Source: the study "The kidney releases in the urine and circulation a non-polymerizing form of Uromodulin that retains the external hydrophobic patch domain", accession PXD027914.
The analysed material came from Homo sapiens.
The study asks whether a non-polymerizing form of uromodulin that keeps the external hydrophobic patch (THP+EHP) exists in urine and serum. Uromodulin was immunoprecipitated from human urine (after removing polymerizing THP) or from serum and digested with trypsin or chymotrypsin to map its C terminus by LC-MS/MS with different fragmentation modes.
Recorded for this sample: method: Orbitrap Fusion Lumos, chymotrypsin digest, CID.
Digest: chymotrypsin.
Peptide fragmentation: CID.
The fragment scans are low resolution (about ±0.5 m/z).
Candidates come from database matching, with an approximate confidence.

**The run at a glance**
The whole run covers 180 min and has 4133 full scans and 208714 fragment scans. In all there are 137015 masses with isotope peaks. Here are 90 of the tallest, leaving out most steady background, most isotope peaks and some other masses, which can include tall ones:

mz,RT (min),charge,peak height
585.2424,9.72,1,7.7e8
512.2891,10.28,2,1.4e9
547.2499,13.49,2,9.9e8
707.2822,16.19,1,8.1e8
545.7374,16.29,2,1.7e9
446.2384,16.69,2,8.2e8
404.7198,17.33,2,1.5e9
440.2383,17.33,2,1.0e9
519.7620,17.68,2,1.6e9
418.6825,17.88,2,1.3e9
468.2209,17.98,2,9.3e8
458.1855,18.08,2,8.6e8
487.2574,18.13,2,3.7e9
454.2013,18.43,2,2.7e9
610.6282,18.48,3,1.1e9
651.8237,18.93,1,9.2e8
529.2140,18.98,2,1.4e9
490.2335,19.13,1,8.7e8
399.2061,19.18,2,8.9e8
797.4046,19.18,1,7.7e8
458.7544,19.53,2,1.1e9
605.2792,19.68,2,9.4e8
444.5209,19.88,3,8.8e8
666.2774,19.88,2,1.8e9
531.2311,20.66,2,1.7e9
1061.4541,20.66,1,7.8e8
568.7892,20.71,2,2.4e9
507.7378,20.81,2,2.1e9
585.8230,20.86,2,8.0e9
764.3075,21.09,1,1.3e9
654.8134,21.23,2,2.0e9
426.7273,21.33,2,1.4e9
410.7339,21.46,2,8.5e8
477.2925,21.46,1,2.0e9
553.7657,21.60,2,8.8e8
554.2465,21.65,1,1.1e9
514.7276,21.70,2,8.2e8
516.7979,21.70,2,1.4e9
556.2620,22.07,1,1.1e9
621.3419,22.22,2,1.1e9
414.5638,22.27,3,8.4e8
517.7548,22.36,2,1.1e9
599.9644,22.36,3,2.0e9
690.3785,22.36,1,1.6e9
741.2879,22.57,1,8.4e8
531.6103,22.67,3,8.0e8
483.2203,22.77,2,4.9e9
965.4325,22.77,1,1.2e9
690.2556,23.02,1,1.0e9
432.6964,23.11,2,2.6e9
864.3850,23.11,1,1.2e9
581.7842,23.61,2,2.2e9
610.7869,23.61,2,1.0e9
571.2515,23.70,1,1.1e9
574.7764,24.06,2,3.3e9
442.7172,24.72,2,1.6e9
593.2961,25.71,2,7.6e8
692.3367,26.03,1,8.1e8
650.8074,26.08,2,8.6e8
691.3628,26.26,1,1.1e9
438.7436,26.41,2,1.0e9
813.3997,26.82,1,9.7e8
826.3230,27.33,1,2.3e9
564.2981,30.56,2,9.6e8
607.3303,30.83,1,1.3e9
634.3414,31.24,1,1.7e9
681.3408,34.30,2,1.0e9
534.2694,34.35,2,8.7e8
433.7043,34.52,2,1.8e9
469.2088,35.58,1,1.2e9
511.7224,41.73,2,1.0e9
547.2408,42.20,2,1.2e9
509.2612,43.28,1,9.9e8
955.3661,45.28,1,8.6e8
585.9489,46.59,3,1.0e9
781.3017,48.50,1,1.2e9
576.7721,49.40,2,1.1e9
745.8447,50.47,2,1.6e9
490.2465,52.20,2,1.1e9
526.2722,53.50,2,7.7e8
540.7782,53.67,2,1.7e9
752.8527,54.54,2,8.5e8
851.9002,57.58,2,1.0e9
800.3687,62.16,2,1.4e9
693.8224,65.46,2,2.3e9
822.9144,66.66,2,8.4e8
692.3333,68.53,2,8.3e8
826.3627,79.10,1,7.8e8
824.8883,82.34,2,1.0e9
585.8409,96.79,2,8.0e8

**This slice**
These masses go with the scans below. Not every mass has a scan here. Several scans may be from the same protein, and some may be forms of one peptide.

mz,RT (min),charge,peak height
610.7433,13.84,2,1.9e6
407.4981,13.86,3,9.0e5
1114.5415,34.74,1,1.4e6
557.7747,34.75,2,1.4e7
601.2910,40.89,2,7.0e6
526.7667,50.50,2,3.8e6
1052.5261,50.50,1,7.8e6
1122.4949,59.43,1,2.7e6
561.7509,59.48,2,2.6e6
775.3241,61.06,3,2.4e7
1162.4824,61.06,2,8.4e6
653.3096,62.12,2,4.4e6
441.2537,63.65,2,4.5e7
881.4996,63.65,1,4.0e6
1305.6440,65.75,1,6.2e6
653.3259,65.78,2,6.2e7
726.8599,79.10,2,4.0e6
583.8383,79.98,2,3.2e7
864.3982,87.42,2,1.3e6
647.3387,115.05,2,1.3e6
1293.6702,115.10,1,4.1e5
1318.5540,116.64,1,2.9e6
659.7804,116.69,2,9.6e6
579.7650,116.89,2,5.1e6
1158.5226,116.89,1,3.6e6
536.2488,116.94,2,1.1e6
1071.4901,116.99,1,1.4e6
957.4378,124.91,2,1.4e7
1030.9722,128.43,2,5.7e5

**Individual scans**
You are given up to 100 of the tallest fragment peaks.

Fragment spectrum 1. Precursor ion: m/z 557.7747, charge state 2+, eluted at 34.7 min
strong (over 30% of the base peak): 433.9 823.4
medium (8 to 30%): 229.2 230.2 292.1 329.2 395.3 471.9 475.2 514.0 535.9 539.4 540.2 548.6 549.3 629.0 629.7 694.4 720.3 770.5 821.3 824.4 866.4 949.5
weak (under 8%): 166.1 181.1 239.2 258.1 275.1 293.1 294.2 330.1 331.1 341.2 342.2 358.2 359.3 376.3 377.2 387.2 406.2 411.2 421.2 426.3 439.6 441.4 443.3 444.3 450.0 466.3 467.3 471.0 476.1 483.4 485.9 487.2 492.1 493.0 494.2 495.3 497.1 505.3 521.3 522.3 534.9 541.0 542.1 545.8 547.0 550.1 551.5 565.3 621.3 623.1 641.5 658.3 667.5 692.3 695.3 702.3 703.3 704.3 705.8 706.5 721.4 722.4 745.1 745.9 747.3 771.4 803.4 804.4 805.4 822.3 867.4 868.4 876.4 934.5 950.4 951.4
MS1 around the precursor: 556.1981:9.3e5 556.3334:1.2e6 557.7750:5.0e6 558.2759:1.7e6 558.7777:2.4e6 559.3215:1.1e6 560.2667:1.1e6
Top hit: YQEEAVTKF
Match probability: 99%
From: Tripeptidyl-peptidase 1 (TPP1, O14773)
Assigned peaks: {"166.1": "y1", "294.2": "y2", "395.3": "y3", "494.2": "y4", "565.3": "y5", "694.4": "y6", "823.4": "y7", "292.1": "b2", "421.2": "b3", "621.3": "b5", "720.3": "b6", "821.3": "b7", "949.5": "b8", "475.2": "b8^2", "805.4": "y7-18", "275.1": "b2-17", "703.3": "b6-17", "803.4": "b7-18", "692.3": "a6", "548.6": "parent-18^2", "495.3": "y4 M+1", "695.3": "y6 M+1", "721.4": "b6 M+1", "822.3": "b7 M+1", "824.4": "y7 M+1", "950.4": "b8 M+1"}

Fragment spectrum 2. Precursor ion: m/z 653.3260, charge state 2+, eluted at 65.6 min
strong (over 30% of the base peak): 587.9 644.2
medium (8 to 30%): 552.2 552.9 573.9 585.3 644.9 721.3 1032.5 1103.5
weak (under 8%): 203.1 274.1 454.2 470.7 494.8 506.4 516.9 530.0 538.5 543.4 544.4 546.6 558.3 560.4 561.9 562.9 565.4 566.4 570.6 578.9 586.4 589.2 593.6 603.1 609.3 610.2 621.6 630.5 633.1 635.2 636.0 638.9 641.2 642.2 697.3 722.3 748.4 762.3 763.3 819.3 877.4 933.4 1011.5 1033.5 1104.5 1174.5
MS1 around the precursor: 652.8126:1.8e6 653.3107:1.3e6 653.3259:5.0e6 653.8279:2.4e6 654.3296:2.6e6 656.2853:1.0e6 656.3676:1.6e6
Top hit: N[Deamidated]ASGRAYPDVAAL
Match probability: 95%
From: Tripeptidyl-peptidase 1 (TPP1, O14773)
Assigned peaks: {"203.1": "y2", "585.3": "y6", "558.3": "b6", "721.3": "b7", "933.4": "b9", "1103.5": "b11", "552.2": "b11^2", "1174.5": "b12", "587.9": "b12^2", "1032.5": "b10 or y10", "644.2": "parent-18^2", "586.4": "y6 M+1", "722.3": "b7 M+1", "1104.5": "b11 M+1"}

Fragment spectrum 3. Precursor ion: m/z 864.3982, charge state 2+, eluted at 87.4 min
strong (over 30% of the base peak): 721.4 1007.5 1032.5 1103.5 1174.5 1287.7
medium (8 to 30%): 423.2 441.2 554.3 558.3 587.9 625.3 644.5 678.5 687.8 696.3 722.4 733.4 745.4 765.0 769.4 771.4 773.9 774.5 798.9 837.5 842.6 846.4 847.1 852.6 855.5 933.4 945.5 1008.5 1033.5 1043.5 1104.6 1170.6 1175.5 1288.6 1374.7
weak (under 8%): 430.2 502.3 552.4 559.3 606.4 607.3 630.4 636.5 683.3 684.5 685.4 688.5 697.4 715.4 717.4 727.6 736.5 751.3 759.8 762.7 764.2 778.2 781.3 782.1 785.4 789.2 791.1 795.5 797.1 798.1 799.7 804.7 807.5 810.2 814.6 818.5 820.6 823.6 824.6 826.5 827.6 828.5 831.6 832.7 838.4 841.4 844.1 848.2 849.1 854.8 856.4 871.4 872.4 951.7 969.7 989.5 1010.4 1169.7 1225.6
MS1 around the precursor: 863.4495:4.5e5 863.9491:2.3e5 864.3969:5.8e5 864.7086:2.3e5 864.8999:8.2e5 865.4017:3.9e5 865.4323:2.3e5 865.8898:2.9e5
Relative to scan 2, this peptide measures about 422.14 Da heavier. Shared peaks include scan 2's b6, b7, b9, b11, b12 and b12^2. Shifted by that mass: scan 2's y2 to 625.3 (y6 here), y6 to 1007.5 (y10 here).
Top hit: N[Deamidated]ASGRAYPDVAALSDGY
Match probability: 95%
From: Tripeptidyl-peptidase 1 (TPP1, O14773)
Assigned peaks: {"441.2": "y4", "554.3": "y5", "625.3": "y6", "696.3": "y7", "1007.5": "y10", "1170.6": "y11", "771.4": "y15^2", "558.3": "b6", "721.4": "b7", "818.5": "b8", "933.4": "b9", "1032.5": "b10", "1103.5": "b11", "1174.5": "b12", "587.9": "b12^2", "1287.7": "b13", "644.5": "b13^2", "1374.7": "b14", "745.4": "b15^2", "773.9": "b16^2", "423.2": "y4-18", "989.5": "y10-18", "855.5": "parent-18^2", "559.3": "b6 M+1", "697.4": "y7 M+1", "722.4": "b7 M+1", "1008.5": "y10 M+1", "1033.5": "b10 M+1", "1104.6": "b11 M+1", "1175.5": "b12 M+1", "1288.6": "b13 M+1"}

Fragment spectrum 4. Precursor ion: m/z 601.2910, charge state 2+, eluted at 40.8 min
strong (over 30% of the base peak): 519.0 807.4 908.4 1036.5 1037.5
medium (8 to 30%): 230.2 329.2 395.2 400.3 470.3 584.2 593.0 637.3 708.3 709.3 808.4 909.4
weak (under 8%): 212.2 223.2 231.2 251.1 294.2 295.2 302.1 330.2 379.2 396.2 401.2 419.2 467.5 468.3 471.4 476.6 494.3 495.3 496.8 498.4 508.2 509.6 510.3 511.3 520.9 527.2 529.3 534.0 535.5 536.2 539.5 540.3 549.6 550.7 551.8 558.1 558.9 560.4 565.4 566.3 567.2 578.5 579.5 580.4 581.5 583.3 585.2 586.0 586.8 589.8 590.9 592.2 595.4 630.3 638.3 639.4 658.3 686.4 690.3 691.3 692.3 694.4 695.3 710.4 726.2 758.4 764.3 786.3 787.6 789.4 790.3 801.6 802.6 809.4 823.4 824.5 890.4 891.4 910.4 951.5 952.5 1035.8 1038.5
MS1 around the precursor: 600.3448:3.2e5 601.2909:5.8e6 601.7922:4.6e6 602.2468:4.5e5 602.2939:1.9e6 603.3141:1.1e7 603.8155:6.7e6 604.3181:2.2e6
Against scan 1, the neutral mass is about 87.03 Da heavier. The peaks in common include scan 1's y2, y3, y4, y5, y6 and y7. Shifted by that mass: that scan's b3 to 508.2 (b4 here), b5 to 708.3 (b6 here), b6 to 807.4 (b7 here), b7 to 908.4 (b8 here), b8 to 1036.5 (b9 here).
Top hit: SYQEEAVTKF
Match probability: 99%
From: Tripeptidyl-peptidase 1 (TPP1, O14773)
Assigned peaks: {"294.2": "y2", "395.2": "y3", "494.3": "y4", "565.4": "y5", "694.4": "y6", "823.4": "y7", "951.5": "y8", "251.1": "b2", "508.2": "b4", "637.3": "b5", "708.3": "b6", "807.4": "b7", "908.4": "b8", "1036.5": "b9", "519.0": "b9^2", "690.3": "b6-18", "789.4": "b7-18", "890.4": "b8-18", "891.4": "b8-17", "223.2": "a2", "396.2": "y3 M+1", "638.3": "b5 M+1", "695.3": "y6 M+1", "709.3": "b6 M+1", "808.4": "b7 M+1", "824.5": "y7 M+1", "909.4": "b8 M+1", "1037.5": "b9 M+1"}

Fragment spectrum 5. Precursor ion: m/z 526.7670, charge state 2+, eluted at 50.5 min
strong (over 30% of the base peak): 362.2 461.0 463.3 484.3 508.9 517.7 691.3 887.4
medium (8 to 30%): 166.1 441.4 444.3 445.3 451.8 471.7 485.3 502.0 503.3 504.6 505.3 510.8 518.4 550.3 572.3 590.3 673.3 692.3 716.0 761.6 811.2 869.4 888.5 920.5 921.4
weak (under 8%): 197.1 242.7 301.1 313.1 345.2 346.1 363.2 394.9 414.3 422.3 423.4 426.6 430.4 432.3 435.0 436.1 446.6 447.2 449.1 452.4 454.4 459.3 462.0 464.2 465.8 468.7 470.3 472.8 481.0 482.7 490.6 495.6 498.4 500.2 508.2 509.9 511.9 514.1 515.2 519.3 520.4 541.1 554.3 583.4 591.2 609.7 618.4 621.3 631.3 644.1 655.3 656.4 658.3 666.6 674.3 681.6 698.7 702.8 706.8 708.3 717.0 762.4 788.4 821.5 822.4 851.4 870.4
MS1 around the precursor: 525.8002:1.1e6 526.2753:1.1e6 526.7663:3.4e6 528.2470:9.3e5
Top hit: VSGTSASTPVF
Match probability: 99%
From: Tripeptidyl-peptidase 1 (TPP1, O14773)
Assigned peaks: {"166.1": "y1", "362.2": "y3", "463.3": "y4", "550.3": "y5", "621.3": "y6", "708.3": "y7", "432.3": "b5", "503.3": "b6", "590.3": "b7", "691.3": "b8", "788.4": "b9", "887.4": "b10", "445.3": "y4-18", "414.3": "b5-18", "572.3": "b7-18", "673.3": "b8-18", "869.4": "b10-18", "517.7": "parent-18^2", "363.2": "y3 M+1", "464.2": "y4 M+1", "591.2": "b7 M+1", "674.3": "b8-18 M+1", "692.3": "b8 M+1", "870.4": "b10-18 M+1", "888.5": "b10 M+1"}

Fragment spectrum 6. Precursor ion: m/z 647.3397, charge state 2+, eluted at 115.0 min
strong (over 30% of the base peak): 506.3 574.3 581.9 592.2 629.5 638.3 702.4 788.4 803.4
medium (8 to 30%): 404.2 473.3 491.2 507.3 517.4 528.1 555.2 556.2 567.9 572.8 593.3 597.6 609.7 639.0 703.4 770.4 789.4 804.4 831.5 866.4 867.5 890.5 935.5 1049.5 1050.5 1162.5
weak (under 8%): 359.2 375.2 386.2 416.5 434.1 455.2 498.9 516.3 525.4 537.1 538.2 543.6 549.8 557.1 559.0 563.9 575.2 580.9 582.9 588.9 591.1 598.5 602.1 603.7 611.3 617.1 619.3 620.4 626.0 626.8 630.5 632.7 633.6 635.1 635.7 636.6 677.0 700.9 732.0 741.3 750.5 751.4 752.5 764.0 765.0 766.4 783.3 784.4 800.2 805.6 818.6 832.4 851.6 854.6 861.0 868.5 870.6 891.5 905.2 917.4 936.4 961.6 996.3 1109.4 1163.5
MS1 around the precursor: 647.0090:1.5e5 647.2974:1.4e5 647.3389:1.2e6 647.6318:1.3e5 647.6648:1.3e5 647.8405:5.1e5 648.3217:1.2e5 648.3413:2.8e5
Top hit: SGTSASTPVFGGIL
Match probability: 99%
From: Tripeptidyl-peptidase 1 (TPP1, O14773)
Assigned peaks: {"359.2": "y4", "506.3": "y5", "702.4": "y7", "803.4": "y8", "890.5": "y9", "961.6": "y10", "404.2": "b5", "491.2": "b6", "592.2": "b7", "788.4": "b9", "935.5": "b10", "1049.5": "b12", "1162.5": "b13", "386.2": "b5-18", "473.3": "b6-18", "574.3": "b7-18", "770.4": "b9-18", "917.4": "b10-18", "638.3": "parent-18^2", "507.3": "y5 M+1", "575.2": "b7-18 M+1", "593.3": "b7 M+1", "703.4": "y7 M+1", "789.4": "b9 M+1", "804.4": "y8 M+1", "891.5": "y9 M+1", "936.4": "b10 M+1", "1050.5": "b12 M+1", "1163.5": "b13 M+1"}

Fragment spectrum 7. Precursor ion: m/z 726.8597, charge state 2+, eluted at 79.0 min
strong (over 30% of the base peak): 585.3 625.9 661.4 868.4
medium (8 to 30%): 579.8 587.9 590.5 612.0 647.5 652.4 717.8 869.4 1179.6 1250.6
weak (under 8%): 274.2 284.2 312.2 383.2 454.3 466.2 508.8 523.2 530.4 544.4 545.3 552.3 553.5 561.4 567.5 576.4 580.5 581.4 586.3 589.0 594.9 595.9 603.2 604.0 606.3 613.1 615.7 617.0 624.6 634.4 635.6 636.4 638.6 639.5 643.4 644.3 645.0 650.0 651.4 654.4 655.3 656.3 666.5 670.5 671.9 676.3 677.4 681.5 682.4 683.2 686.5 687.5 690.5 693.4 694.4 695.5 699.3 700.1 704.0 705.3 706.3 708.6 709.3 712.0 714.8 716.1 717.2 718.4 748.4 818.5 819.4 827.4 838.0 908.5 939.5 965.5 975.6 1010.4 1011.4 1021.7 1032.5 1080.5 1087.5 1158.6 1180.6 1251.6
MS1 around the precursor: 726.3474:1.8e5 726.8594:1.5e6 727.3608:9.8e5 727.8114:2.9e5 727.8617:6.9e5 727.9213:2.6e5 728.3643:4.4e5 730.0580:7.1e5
Relative to scan 2, the neutral mass is about 147.07 Da heavier. Shared peaks include that scan's y6. Shifted by that mass, divided by the ion's charge: that scan's b6 to 705.3 (b7 here), b7 to 868.4 (b8 here), b9 to 1080.5 (b10 here), b11 to 1250.6 (b12 here), b11^2 to 625.9 (b12^2 here).
Top hit: FN[Deamidated]ASGRAYPDVAAL
Match probability: 95%
From: Tripeptidyl-peptidase 1 (TPP1, O14773)
Assigned peaks: {"274.2": "y3", "585.3": "y6", "748.4": "y7", "634.4": "b6", "705.3": "b7", "868.4": "b8", "1080.5": "b10", "1179.6": "b11", "590.5": "b11^2", "1250.6": "b12", "625.9": "b12^2", "661.4": "b13^2", "652.4": "b13-18^2", "606.3": "a6", "677.4": "a7", "717.8": "parent-18^2", "586.3": "y6 M+1", "706.3": "b7 M+1", "869.4": "b8 M+1", "1180.6": "b11 M+1", "1251.6": "b12 M+1"}

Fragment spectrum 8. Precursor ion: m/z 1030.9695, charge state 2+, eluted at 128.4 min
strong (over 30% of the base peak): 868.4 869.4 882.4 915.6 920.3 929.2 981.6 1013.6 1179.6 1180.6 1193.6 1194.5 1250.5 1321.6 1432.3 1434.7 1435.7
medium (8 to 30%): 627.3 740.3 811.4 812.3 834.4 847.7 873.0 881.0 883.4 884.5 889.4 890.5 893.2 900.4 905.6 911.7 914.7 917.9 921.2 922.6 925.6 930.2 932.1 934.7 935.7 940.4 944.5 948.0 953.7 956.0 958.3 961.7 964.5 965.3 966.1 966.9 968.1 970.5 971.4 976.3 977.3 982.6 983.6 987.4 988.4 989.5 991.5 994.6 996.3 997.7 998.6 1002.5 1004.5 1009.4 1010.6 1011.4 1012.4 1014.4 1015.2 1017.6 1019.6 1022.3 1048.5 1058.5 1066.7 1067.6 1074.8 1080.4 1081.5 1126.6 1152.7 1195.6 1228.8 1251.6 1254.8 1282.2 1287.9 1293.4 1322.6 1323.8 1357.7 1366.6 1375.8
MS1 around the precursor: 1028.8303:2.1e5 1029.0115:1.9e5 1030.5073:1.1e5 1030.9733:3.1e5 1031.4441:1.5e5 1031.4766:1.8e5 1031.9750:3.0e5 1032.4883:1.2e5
Against scan 7, the neutral mass is about 608.22 Da heavier. Recurring here: scan 7's b8, b10, b11 and b12. Moved by the same mass: scan 7's y3 to 882.4 (y8 here), y6 to 1193.6 (y11 here).
Top hit: FN[Deamidated]ASGRAYPDVAALSDGYW
Match probability: 70%
From: Tripeptidyl-peptidase 1 (TPP1, O14773), if the peptide is right
Assigned peaks: {"627.3": "y5", "740.3": "y6", "811.4": "y7", "882.4": "y8", "981.6": "y9", "1193.6": "y11", "868.4": "b8", "1080.4": "b10", "1179.6": "b11", "1250.5": "b12", "1321.6": "b13", "1434.7": "b14", "812.3": "y7 M+1", "869.4": "b8 M+1", "883.4": "y8 M+1", "982.6": "y9 M+1", "1180.6": "b11 M+1", "1194.5": "y11 M+1", "1251.6": "b12 M+1", "1322.6": "b13 M+1"}

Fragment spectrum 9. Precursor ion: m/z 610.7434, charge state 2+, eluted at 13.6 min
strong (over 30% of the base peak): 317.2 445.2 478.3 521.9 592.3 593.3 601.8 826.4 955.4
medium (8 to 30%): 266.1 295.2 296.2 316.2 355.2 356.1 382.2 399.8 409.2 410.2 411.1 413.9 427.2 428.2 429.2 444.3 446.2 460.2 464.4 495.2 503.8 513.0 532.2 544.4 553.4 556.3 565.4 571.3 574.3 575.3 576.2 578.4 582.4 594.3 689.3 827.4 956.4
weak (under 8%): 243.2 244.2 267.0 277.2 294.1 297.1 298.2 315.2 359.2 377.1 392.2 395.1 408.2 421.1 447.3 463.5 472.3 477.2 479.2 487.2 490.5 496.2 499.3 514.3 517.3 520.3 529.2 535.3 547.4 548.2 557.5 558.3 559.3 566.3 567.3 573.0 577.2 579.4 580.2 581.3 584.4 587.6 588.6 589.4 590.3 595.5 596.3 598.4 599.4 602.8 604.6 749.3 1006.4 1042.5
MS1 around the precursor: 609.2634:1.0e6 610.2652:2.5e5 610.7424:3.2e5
Top hit: DVTRGC[Carbamidomethyl]HESC[Carbamidomethyl]
Match probability: 99%
From: Tripeptidyl-peptidase 1 (TPP1, O14773)
Assigned peaks: {"266.1": "y2", "395.1": "y3", "532.2": "y4", "749.3": "y6", "1006.4": "y8", "503.8": "y8^2", "553.4": "y9^2", "316.2": "b3", "472.3": "b4", "529.2": "b5", "689.3": "b6", "826.4": "b7", "413.9": "b7^2", "955.4": "b8", "478.3": "b8^2", "1042.5": "b9", "521.9": "b9^2", "377.1": "y3-18", "298.2": "b3-18", "444.3": "a4 or y7-18^2", "601.8": "parent-18^2", "827.4": "b7 M+1", "956.4": "b8 M+1"}

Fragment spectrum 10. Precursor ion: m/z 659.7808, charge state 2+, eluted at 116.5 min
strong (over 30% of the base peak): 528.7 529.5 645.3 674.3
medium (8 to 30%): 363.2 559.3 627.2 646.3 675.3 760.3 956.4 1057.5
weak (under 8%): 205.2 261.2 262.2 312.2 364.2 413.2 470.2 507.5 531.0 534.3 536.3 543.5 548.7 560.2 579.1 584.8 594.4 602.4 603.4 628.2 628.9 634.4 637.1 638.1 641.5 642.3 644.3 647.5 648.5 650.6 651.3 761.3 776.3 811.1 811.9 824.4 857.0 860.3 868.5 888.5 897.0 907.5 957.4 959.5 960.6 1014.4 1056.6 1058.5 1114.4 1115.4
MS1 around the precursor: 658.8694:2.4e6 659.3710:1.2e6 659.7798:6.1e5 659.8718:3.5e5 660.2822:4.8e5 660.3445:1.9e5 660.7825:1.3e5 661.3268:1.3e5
Top hit: C[Carbamidomethyl]SGPGWDPVTGW
Match probability: 99%
From: Tripeptidyl-peptidase 1 (TPP1, O14773)
Assigned peaks: {"205.2": "y1", "262.2": "y2", "363.2": "y3", "559.3": "y5", "674.3": "y6", "645.3": "b6", "760.3": "b7", "956.4": "b9", "1057.5": "b10", "1114.4": "b11", "627.2": "b6-18", "364.2": "y3 M+1", "560.2": "y5 M+1", "628.2": "b6-18 M+1", "646.3": "b6 M+1", "675.3": "y6 M+1", "761.3": "b7 M+1", "957.4": "b9 M+1", "1058.5": "b10 M+1", "1115.4": "b11 M+1"}

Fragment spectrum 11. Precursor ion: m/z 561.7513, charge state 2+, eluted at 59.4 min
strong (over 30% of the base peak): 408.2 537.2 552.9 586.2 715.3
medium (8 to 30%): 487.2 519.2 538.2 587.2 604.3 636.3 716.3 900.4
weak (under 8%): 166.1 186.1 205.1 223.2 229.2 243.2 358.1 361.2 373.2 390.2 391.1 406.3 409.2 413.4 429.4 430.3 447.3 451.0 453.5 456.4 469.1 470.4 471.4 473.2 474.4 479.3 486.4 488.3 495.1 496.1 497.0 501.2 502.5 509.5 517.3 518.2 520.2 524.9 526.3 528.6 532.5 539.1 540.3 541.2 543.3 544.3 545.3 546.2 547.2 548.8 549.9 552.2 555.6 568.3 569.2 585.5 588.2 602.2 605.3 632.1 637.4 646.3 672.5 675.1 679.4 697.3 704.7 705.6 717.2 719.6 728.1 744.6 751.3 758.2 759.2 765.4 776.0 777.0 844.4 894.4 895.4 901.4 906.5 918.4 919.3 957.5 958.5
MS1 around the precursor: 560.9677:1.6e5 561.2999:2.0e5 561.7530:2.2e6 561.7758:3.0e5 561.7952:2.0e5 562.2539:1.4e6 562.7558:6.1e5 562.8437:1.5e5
Top hit: LDEEVEGQGF
Match probability: 99%
From: Tripeptidyl-peptidase 1 (TPP1, O14773)
Assigned peaks: {"223.2": "y2", "408.2": "y4", "537.2": "y5", "636.3": "y6", "765.4": "y7", "894.4": "y8", "229.2": "b2", "358.1": "b3", "487.2": "b4", "586.2": "b5", "715.3": "b6", "900.4": "b8", "957.5": "b9", "390.2": "y4-18", "519.2": "y5-18", "568.3": "b5-18", "552.9": "parent-18^2", "409.2": "y4 M+1", "488.3": "b4 M+1", "538.2": "y5 M+1", "569.2": "b5-18 M+1", "587.2": "b5 M+1", "637.4": "y6 M+1", "716.3": "b6 M+1", "895.4": "y8 M+1", "901.4": "b8 M+1", "958.5": "b9 M+1"}

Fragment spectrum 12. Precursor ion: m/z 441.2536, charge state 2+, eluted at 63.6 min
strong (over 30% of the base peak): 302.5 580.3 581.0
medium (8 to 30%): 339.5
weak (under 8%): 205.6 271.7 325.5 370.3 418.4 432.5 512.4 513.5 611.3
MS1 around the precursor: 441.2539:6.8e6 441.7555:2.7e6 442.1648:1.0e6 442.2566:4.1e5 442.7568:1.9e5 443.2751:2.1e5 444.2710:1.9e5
Top hit: NRVPIPW
Match probability: 99%
From: Tripeptidyl-peptidase 1 (TPP1, O14773)
Assigned peaks: {"302.5": "y2", "512.4": "y4", "370.3": "b3", "580.3": "b5", "339.5": "b6^2", "513.5": "y4 M+1"}

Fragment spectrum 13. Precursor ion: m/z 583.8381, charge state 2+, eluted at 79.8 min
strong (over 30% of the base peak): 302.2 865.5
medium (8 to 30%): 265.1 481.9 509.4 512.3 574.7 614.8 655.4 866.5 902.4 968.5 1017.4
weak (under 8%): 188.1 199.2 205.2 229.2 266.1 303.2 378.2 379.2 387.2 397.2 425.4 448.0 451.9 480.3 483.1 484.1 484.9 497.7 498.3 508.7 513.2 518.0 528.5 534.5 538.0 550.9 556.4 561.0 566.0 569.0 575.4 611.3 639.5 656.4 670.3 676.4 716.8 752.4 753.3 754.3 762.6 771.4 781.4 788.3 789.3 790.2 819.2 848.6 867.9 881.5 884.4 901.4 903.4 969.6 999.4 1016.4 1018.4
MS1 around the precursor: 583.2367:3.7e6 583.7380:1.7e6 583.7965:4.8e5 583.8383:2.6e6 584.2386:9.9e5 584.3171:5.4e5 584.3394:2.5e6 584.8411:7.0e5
Compared with scan 12, the neutral mass is about 285.17 Da heavier. Shared peaks include that scan's y2 and y4. Moved by the same mass, divided by the ion's charge: scan 12's b3 to 655.4 (b6 here), b5 to 865.5 (b8 here), b6^2 to 481.9 (b9^2 here).
Top hit: VVSNRVPIPW
Match probability: 99%
From: Tripeptidyl-peptidase 1 (TPP1, O14773)
Assigned peaks: {"205.2": "y1", "302.2": "y2", "512.3": "y4", "968.5": "y8", "484.9": "y8^2", "655.4": "b6", "865.5": "b8", "481.9": "b9^2", "574.7": "parent-18^2", "513.2": "y4 M+1", "656.4": "b6 M+1", "866.5": "b8 M+1", "969.6": "y8 M+1"}

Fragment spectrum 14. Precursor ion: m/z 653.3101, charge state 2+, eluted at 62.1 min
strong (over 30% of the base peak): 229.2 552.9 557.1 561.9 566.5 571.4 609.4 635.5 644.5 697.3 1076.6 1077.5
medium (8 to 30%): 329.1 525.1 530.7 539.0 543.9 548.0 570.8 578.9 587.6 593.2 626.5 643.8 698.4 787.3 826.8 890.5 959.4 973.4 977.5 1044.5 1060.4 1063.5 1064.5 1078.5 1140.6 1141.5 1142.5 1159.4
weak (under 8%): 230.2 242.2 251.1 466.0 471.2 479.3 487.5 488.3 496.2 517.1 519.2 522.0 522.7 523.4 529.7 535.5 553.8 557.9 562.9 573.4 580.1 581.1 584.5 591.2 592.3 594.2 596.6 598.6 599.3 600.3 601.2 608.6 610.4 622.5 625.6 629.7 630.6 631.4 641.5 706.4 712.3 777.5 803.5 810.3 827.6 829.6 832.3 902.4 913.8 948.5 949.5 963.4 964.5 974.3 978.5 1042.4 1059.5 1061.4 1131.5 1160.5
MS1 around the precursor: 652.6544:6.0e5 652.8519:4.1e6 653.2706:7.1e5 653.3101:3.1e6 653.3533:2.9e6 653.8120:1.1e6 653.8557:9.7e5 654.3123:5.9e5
Top hit: SSSPHLPPSSYF
Match probability: 99%
From: Tripeptidyl-peptidase 1 (TPP1, O14773)
Assigned peaks: {"329.1": "y2", "600.3": "y5", "697.3": "y6", "1044.5": "y9", "1131.5": "y10", "566.5": "y10^2", "496.2": "b5", "609.4": "b6", "706.4": "b7", "803.5": "b8", "890.5": "b9", "977.5": "b10", "1140.6": "b11", "570.8": "b11^2", "959.4": "b10-18", "644.5": "parent-18^2", "610.4": "b6 M+1", "698.4": "y6 M+1", "978.5": "b10 M+1"}

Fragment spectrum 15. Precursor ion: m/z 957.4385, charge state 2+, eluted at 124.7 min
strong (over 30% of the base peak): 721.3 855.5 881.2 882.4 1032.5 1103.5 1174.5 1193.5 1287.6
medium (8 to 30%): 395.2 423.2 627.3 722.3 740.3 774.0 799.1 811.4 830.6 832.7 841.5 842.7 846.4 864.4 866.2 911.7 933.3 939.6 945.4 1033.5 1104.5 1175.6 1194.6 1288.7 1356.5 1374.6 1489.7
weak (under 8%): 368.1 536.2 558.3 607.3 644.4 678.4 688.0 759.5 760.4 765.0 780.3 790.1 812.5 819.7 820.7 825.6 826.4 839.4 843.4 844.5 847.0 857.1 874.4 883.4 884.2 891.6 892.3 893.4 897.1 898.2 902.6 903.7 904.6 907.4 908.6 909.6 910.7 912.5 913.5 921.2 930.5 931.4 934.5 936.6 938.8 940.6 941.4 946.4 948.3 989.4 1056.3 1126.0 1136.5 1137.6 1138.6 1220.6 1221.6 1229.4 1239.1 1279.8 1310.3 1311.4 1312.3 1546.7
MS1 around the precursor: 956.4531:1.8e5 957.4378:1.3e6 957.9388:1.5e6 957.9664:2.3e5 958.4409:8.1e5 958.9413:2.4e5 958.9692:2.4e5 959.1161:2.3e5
Compared with scan 3, this peptide measures about 186.08 Da heavier. Shared peaks include scan 3's b7, b9, b10, b11, b12, b13, b14 and b16^2. Shifted by that mass: scan 3's y4 to 627.3 (y5 here), y5 to 740.3 (y6 here), y6 to 811.4 (y7 here), y7 to 882.4 (y8 here), y10 to 1193.5 (y11 here).
Top hit: N[Deamidated]ASGRAYPDVAALSDGYW
Match probability: 98%
From: Tripeptidyl-peptidase 1 (TPP1, O14773)
Assigned peaks: {"368.1": "y2", "627.3": "y5", "740.3": "y6", "811.4": "y7", "882.4": "y8", "1193.5": "y11", "1356.5": "y12", "558.3": "b6", "721.3": "b7", "933.3": "b9", "1032.5": "b10", "1103.5": "b11", "1174.5": "b12", "1287.6": "b13", "1374.6": "b14", "1489.7": "b15", "1546.7": "b16", "774.0": "b16^2", "855.5": "b17^2 or y16-18^2", "864.4": "y8-18 or y16^2", "812.5": "y7 M+1", "883.4": "y8 M+1", "1033.5": "b10 M+1", "1104.5": "b11 M+1", "1194.6": "y11 M+1", "1288.7": "b13 M+1"}

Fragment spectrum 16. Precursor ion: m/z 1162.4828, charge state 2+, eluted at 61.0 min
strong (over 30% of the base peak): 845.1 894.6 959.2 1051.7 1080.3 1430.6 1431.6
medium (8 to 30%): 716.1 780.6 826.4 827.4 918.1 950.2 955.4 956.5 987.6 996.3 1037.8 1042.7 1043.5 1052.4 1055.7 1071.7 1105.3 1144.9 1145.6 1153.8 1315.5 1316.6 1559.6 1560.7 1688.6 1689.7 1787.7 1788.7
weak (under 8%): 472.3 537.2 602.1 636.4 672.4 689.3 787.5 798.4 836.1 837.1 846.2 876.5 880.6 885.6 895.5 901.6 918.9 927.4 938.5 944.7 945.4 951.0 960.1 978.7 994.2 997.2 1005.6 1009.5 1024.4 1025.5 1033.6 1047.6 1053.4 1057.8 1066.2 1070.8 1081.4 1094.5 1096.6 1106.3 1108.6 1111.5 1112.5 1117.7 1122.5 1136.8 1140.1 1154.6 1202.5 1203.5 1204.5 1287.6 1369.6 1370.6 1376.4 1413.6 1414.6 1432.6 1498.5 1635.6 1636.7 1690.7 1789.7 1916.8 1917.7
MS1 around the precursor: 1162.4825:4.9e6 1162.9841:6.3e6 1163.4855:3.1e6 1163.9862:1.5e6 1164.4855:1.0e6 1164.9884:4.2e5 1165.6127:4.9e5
Relative to scan 9, the neutral mass is about 1103.48 Da heavier. Recurring here: scan 9's b4, b6, b7 and b8. Shifted by that mass, divided by the ion's charge: scan 9's y2 to 1369.6 (y12 here), y3 to 1498.5 (y13 here), y4 to 1635.6 (y14 here), y8^2 to 1055.7 (y18^2 here), y9^2 to 1105.3 (y19^2 here).
Top hit: DVTRGC[Carbamidomethyl]HESC[Carbamidomethyl]LDEEVEGQGF
Match probability: 99%
From: Tripeptidyl-peptidase 1 (TPP1, O14773)
Assigned peaks: {"537.2": "y5", "636.4": "y6", "1009.5": "y9", "1122.5": "y10", "1369.6": "y12", "1498.5": "y13", "1635.6": "y14", "1055.7": "y18^2", "1105.3": "y19^2", "472.3": "b4", "689.3": "b6", "826.4": "b7", "955.4": "b8", "1202.5": "b10", "1315.5": "b11", "1430.6": "b12", "1559.6": "b13", "780.6": "b13^2", "1688.6": "b14", "845.1": "b14^2", "1787.7": "b15", "1916.8": "b16", "959.2": "b16^2", "987.6": "b17^2", "1051.7": "b18^2", "1080.3": "b19^2", "918.1": "y16-18^2", "672.4": "b6-17", "938.5": "b8-17", "1024.4": "b9-18", "1413.6": "b12-17", "798.4": "a7", "927.4": "a8", "1287.6": "a11", "894.6": "b15^2 or y8", "1153.8": "parent-18^2", "827.4": "b7 M+1", "956.5": "b8 M+1", "1203.5": "b10 M+1", "1316.6": "b11 M+1", "1370.6": "y12 M+1", "1414.6": "b12-17 M+1", "1431.6": "b12 M+1", "1560.7": "b13 M+1", "1636.7": "y14 M+1", "1689.7": "b14 M+1", "1788.7": "b15 M+1", "1917.7": "b16 M+1"}

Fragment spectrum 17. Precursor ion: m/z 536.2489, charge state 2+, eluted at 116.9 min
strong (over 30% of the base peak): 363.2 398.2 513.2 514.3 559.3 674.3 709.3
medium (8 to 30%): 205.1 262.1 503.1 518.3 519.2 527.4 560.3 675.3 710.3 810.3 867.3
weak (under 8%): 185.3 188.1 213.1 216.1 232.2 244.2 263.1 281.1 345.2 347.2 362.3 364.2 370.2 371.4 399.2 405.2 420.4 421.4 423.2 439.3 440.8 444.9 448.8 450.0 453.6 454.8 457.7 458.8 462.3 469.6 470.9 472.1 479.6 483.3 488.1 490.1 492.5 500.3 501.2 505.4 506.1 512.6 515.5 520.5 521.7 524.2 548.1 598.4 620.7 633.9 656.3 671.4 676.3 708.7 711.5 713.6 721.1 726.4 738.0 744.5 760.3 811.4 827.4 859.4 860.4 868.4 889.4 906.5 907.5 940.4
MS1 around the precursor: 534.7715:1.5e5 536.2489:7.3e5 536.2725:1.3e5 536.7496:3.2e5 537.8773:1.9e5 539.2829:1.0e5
Against scan 10, this peptide measures about 247.06 Da lighter. Recurring here: that scan's y1, y2, y3, y5 and y6. Shifted by that mass: that scan's b6 to 398.2 (b4 here), b7 to 513.2 (b5 here), b9 to 709.3 (b7 here), b10 to 810.3 (b8 here), b11 to 867.3 (b9 here).
Top hit: GPGWDPVTGW
Match probability: 99%
From: Tripeptidyl-peptidase 1 (TPP1, O14773)
Assigned peaks: {"205.1": "y1", "262.1": "y2", "363.2": "y3", "462.3": "y4", "559.3": "y5", "674.3": "y6", "398.2": "b4", "513.2": "b5", "709.3": "b7", "810.3": "b8", "867.3": "b9", "188.1": "y1-17", "370.2": "a4", "527.4": "parent-18^2", "364.2": "y3 M+1", "399.2": "b4 M+1", "514.3": "b5 M+1", "560.3": "y5 M+1", "675.3": "y6 M+1", "710.3": "b7 M+1", "811.4": "b8 M+1", "868.4": "b9 M+1"}

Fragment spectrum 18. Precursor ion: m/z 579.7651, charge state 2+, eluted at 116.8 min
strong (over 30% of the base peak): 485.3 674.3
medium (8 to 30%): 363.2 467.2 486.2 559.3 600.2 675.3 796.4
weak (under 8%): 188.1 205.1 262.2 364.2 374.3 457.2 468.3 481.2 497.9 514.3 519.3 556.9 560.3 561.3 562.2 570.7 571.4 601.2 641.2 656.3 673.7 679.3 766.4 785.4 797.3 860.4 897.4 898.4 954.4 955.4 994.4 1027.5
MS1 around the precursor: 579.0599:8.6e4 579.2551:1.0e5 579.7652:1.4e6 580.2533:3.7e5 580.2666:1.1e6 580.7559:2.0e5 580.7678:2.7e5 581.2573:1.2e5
Against scan 17, the neutral mass is about 87.03 Da heavier. The peaks in common include that scan's y1, y2, y3, y5 and y6. Moved by the same mass: scan 17's b4 to 485.3 (b5 here), b5 to 600.2 (b6 here), b7 to 796.4 (b8 here), b8 to 897.4 (b9 here), b9 to 954.4 (b10 here).
Top hit: SGPGWDPVTGW
Match probability: 99%
From: Tripeptidyl-peptidase 1 (TPP1, O14773)
Assigned peaks: {"205.1": "y1", "262.2": "y2", "363.2": "y3", "559.3": "y5", "674.3": "y6", "485.3": "b5", "600.2": "b6", "796.4": "b8", "897.4": "b9", "954.4": "b10", "656.3": "y6-18", "467.2": "b5-18", "679.3": "b7-18", "457.2": "a5", "570.7": "parent-18^2", "364.2": "y3 M+1", "468.3": "b5-18 M+1", "486.2": "b5 M+1", "560.3": "y5 M+1", "601.2": "b6 M+1", "675.3": "y6 M+1", "797.3": "b8 M+1", "898.4": "b9 M+1", "955.4": "b10 M+1"}

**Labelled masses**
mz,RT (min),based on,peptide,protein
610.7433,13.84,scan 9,DVTRGC[Carbamidomethyl]HESC[Carbamidomethyl],TPP1
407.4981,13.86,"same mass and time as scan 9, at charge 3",DVTRGC[Carbamidomethyl]HESC[Carbamidomethyl],TPP1
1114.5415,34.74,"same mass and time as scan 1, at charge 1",YQEEAVTKF,TPP1
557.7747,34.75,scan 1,YQEEAVTKF,TPP1
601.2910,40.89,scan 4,SYQEEAVTKF,TPP1
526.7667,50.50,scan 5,VSGTSASTPVF,TPP1
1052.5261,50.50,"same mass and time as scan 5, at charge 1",VSGTSASTPVF,TPP1
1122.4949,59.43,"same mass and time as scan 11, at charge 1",LDEEVEGQGF,TPP1
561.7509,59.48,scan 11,LDEEVEGQGF,TPP1
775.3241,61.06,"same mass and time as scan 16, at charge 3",DVTRGC[Carbamidomethyl]HESC[Carbamidomethyl]LDEEVEGQGF,TPP1
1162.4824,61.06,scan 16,DVTRGC[Carbamidomethyl]HESC[Carbamidomethyl]LDEEVEGQGF,TPP1
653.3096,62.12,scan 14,SSSPHLPPSSYF,TPP1
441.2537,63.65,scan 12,NRVPIPW,TPP1
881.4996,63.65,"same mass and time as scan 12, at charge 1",NRVPIPW,TPP1
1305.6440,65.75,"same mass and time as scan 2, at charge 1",N[Deamidated]ASGRAYPDVAAL,TPP1
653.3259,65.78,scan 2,N[Deamidated]ASGRAYPDVAAL,TPP1
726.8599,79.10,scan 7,FN[Deamidated]ASGRAYPDVAAL,TPP1
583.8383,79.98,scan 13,VVSNRVPIPW,TPP1
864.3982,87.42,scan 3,N[Deamidated]ASGRAYPDVAALSDGY,TPP1
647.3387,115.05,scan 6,SGTSASTPVFGGIL,TPP1
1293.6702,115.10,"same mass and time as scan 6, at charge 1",SGTSASTPVFGGIL,TPP1
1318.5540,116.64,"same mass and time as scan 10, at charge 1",C[Carbamidomethyl]SGPGWDPVTGW,TPP1
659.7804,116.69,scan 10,C[Carbamidomethyl]SGPGWDPVTGW,TPP1
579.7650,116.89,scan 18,SGPGWDPVTGW,TPP1
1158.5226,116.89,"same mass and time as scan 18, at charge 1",SGPGWDPVTGW,TPP1
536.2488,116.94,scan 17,GPGWDPVTGW,TPP1
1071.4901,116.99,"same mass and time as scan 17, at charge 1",GPGWDPVTGW,TPP1
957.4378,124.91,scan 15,N[Deamidated]ASGRAYPDVAALSDGYW,TPP1
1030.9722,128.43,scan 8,FN[Deamidated]ASGRAYPDVAALSDGYW (uncertain),"TPP1, if the peptide is right"

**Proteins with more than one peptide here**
- Scans 1, 2, 3, 4, 5, 6, 7, 9, 10, 11, 12, 13, 14, 15, 16, 17 and 18: 17 peptides of Tripeptidyl-peptidase 1 (TPP1, O14773). These scans cover residues 420-429, 431-485 and 517-548 of its 563 residues. Scan 8 may belong here too.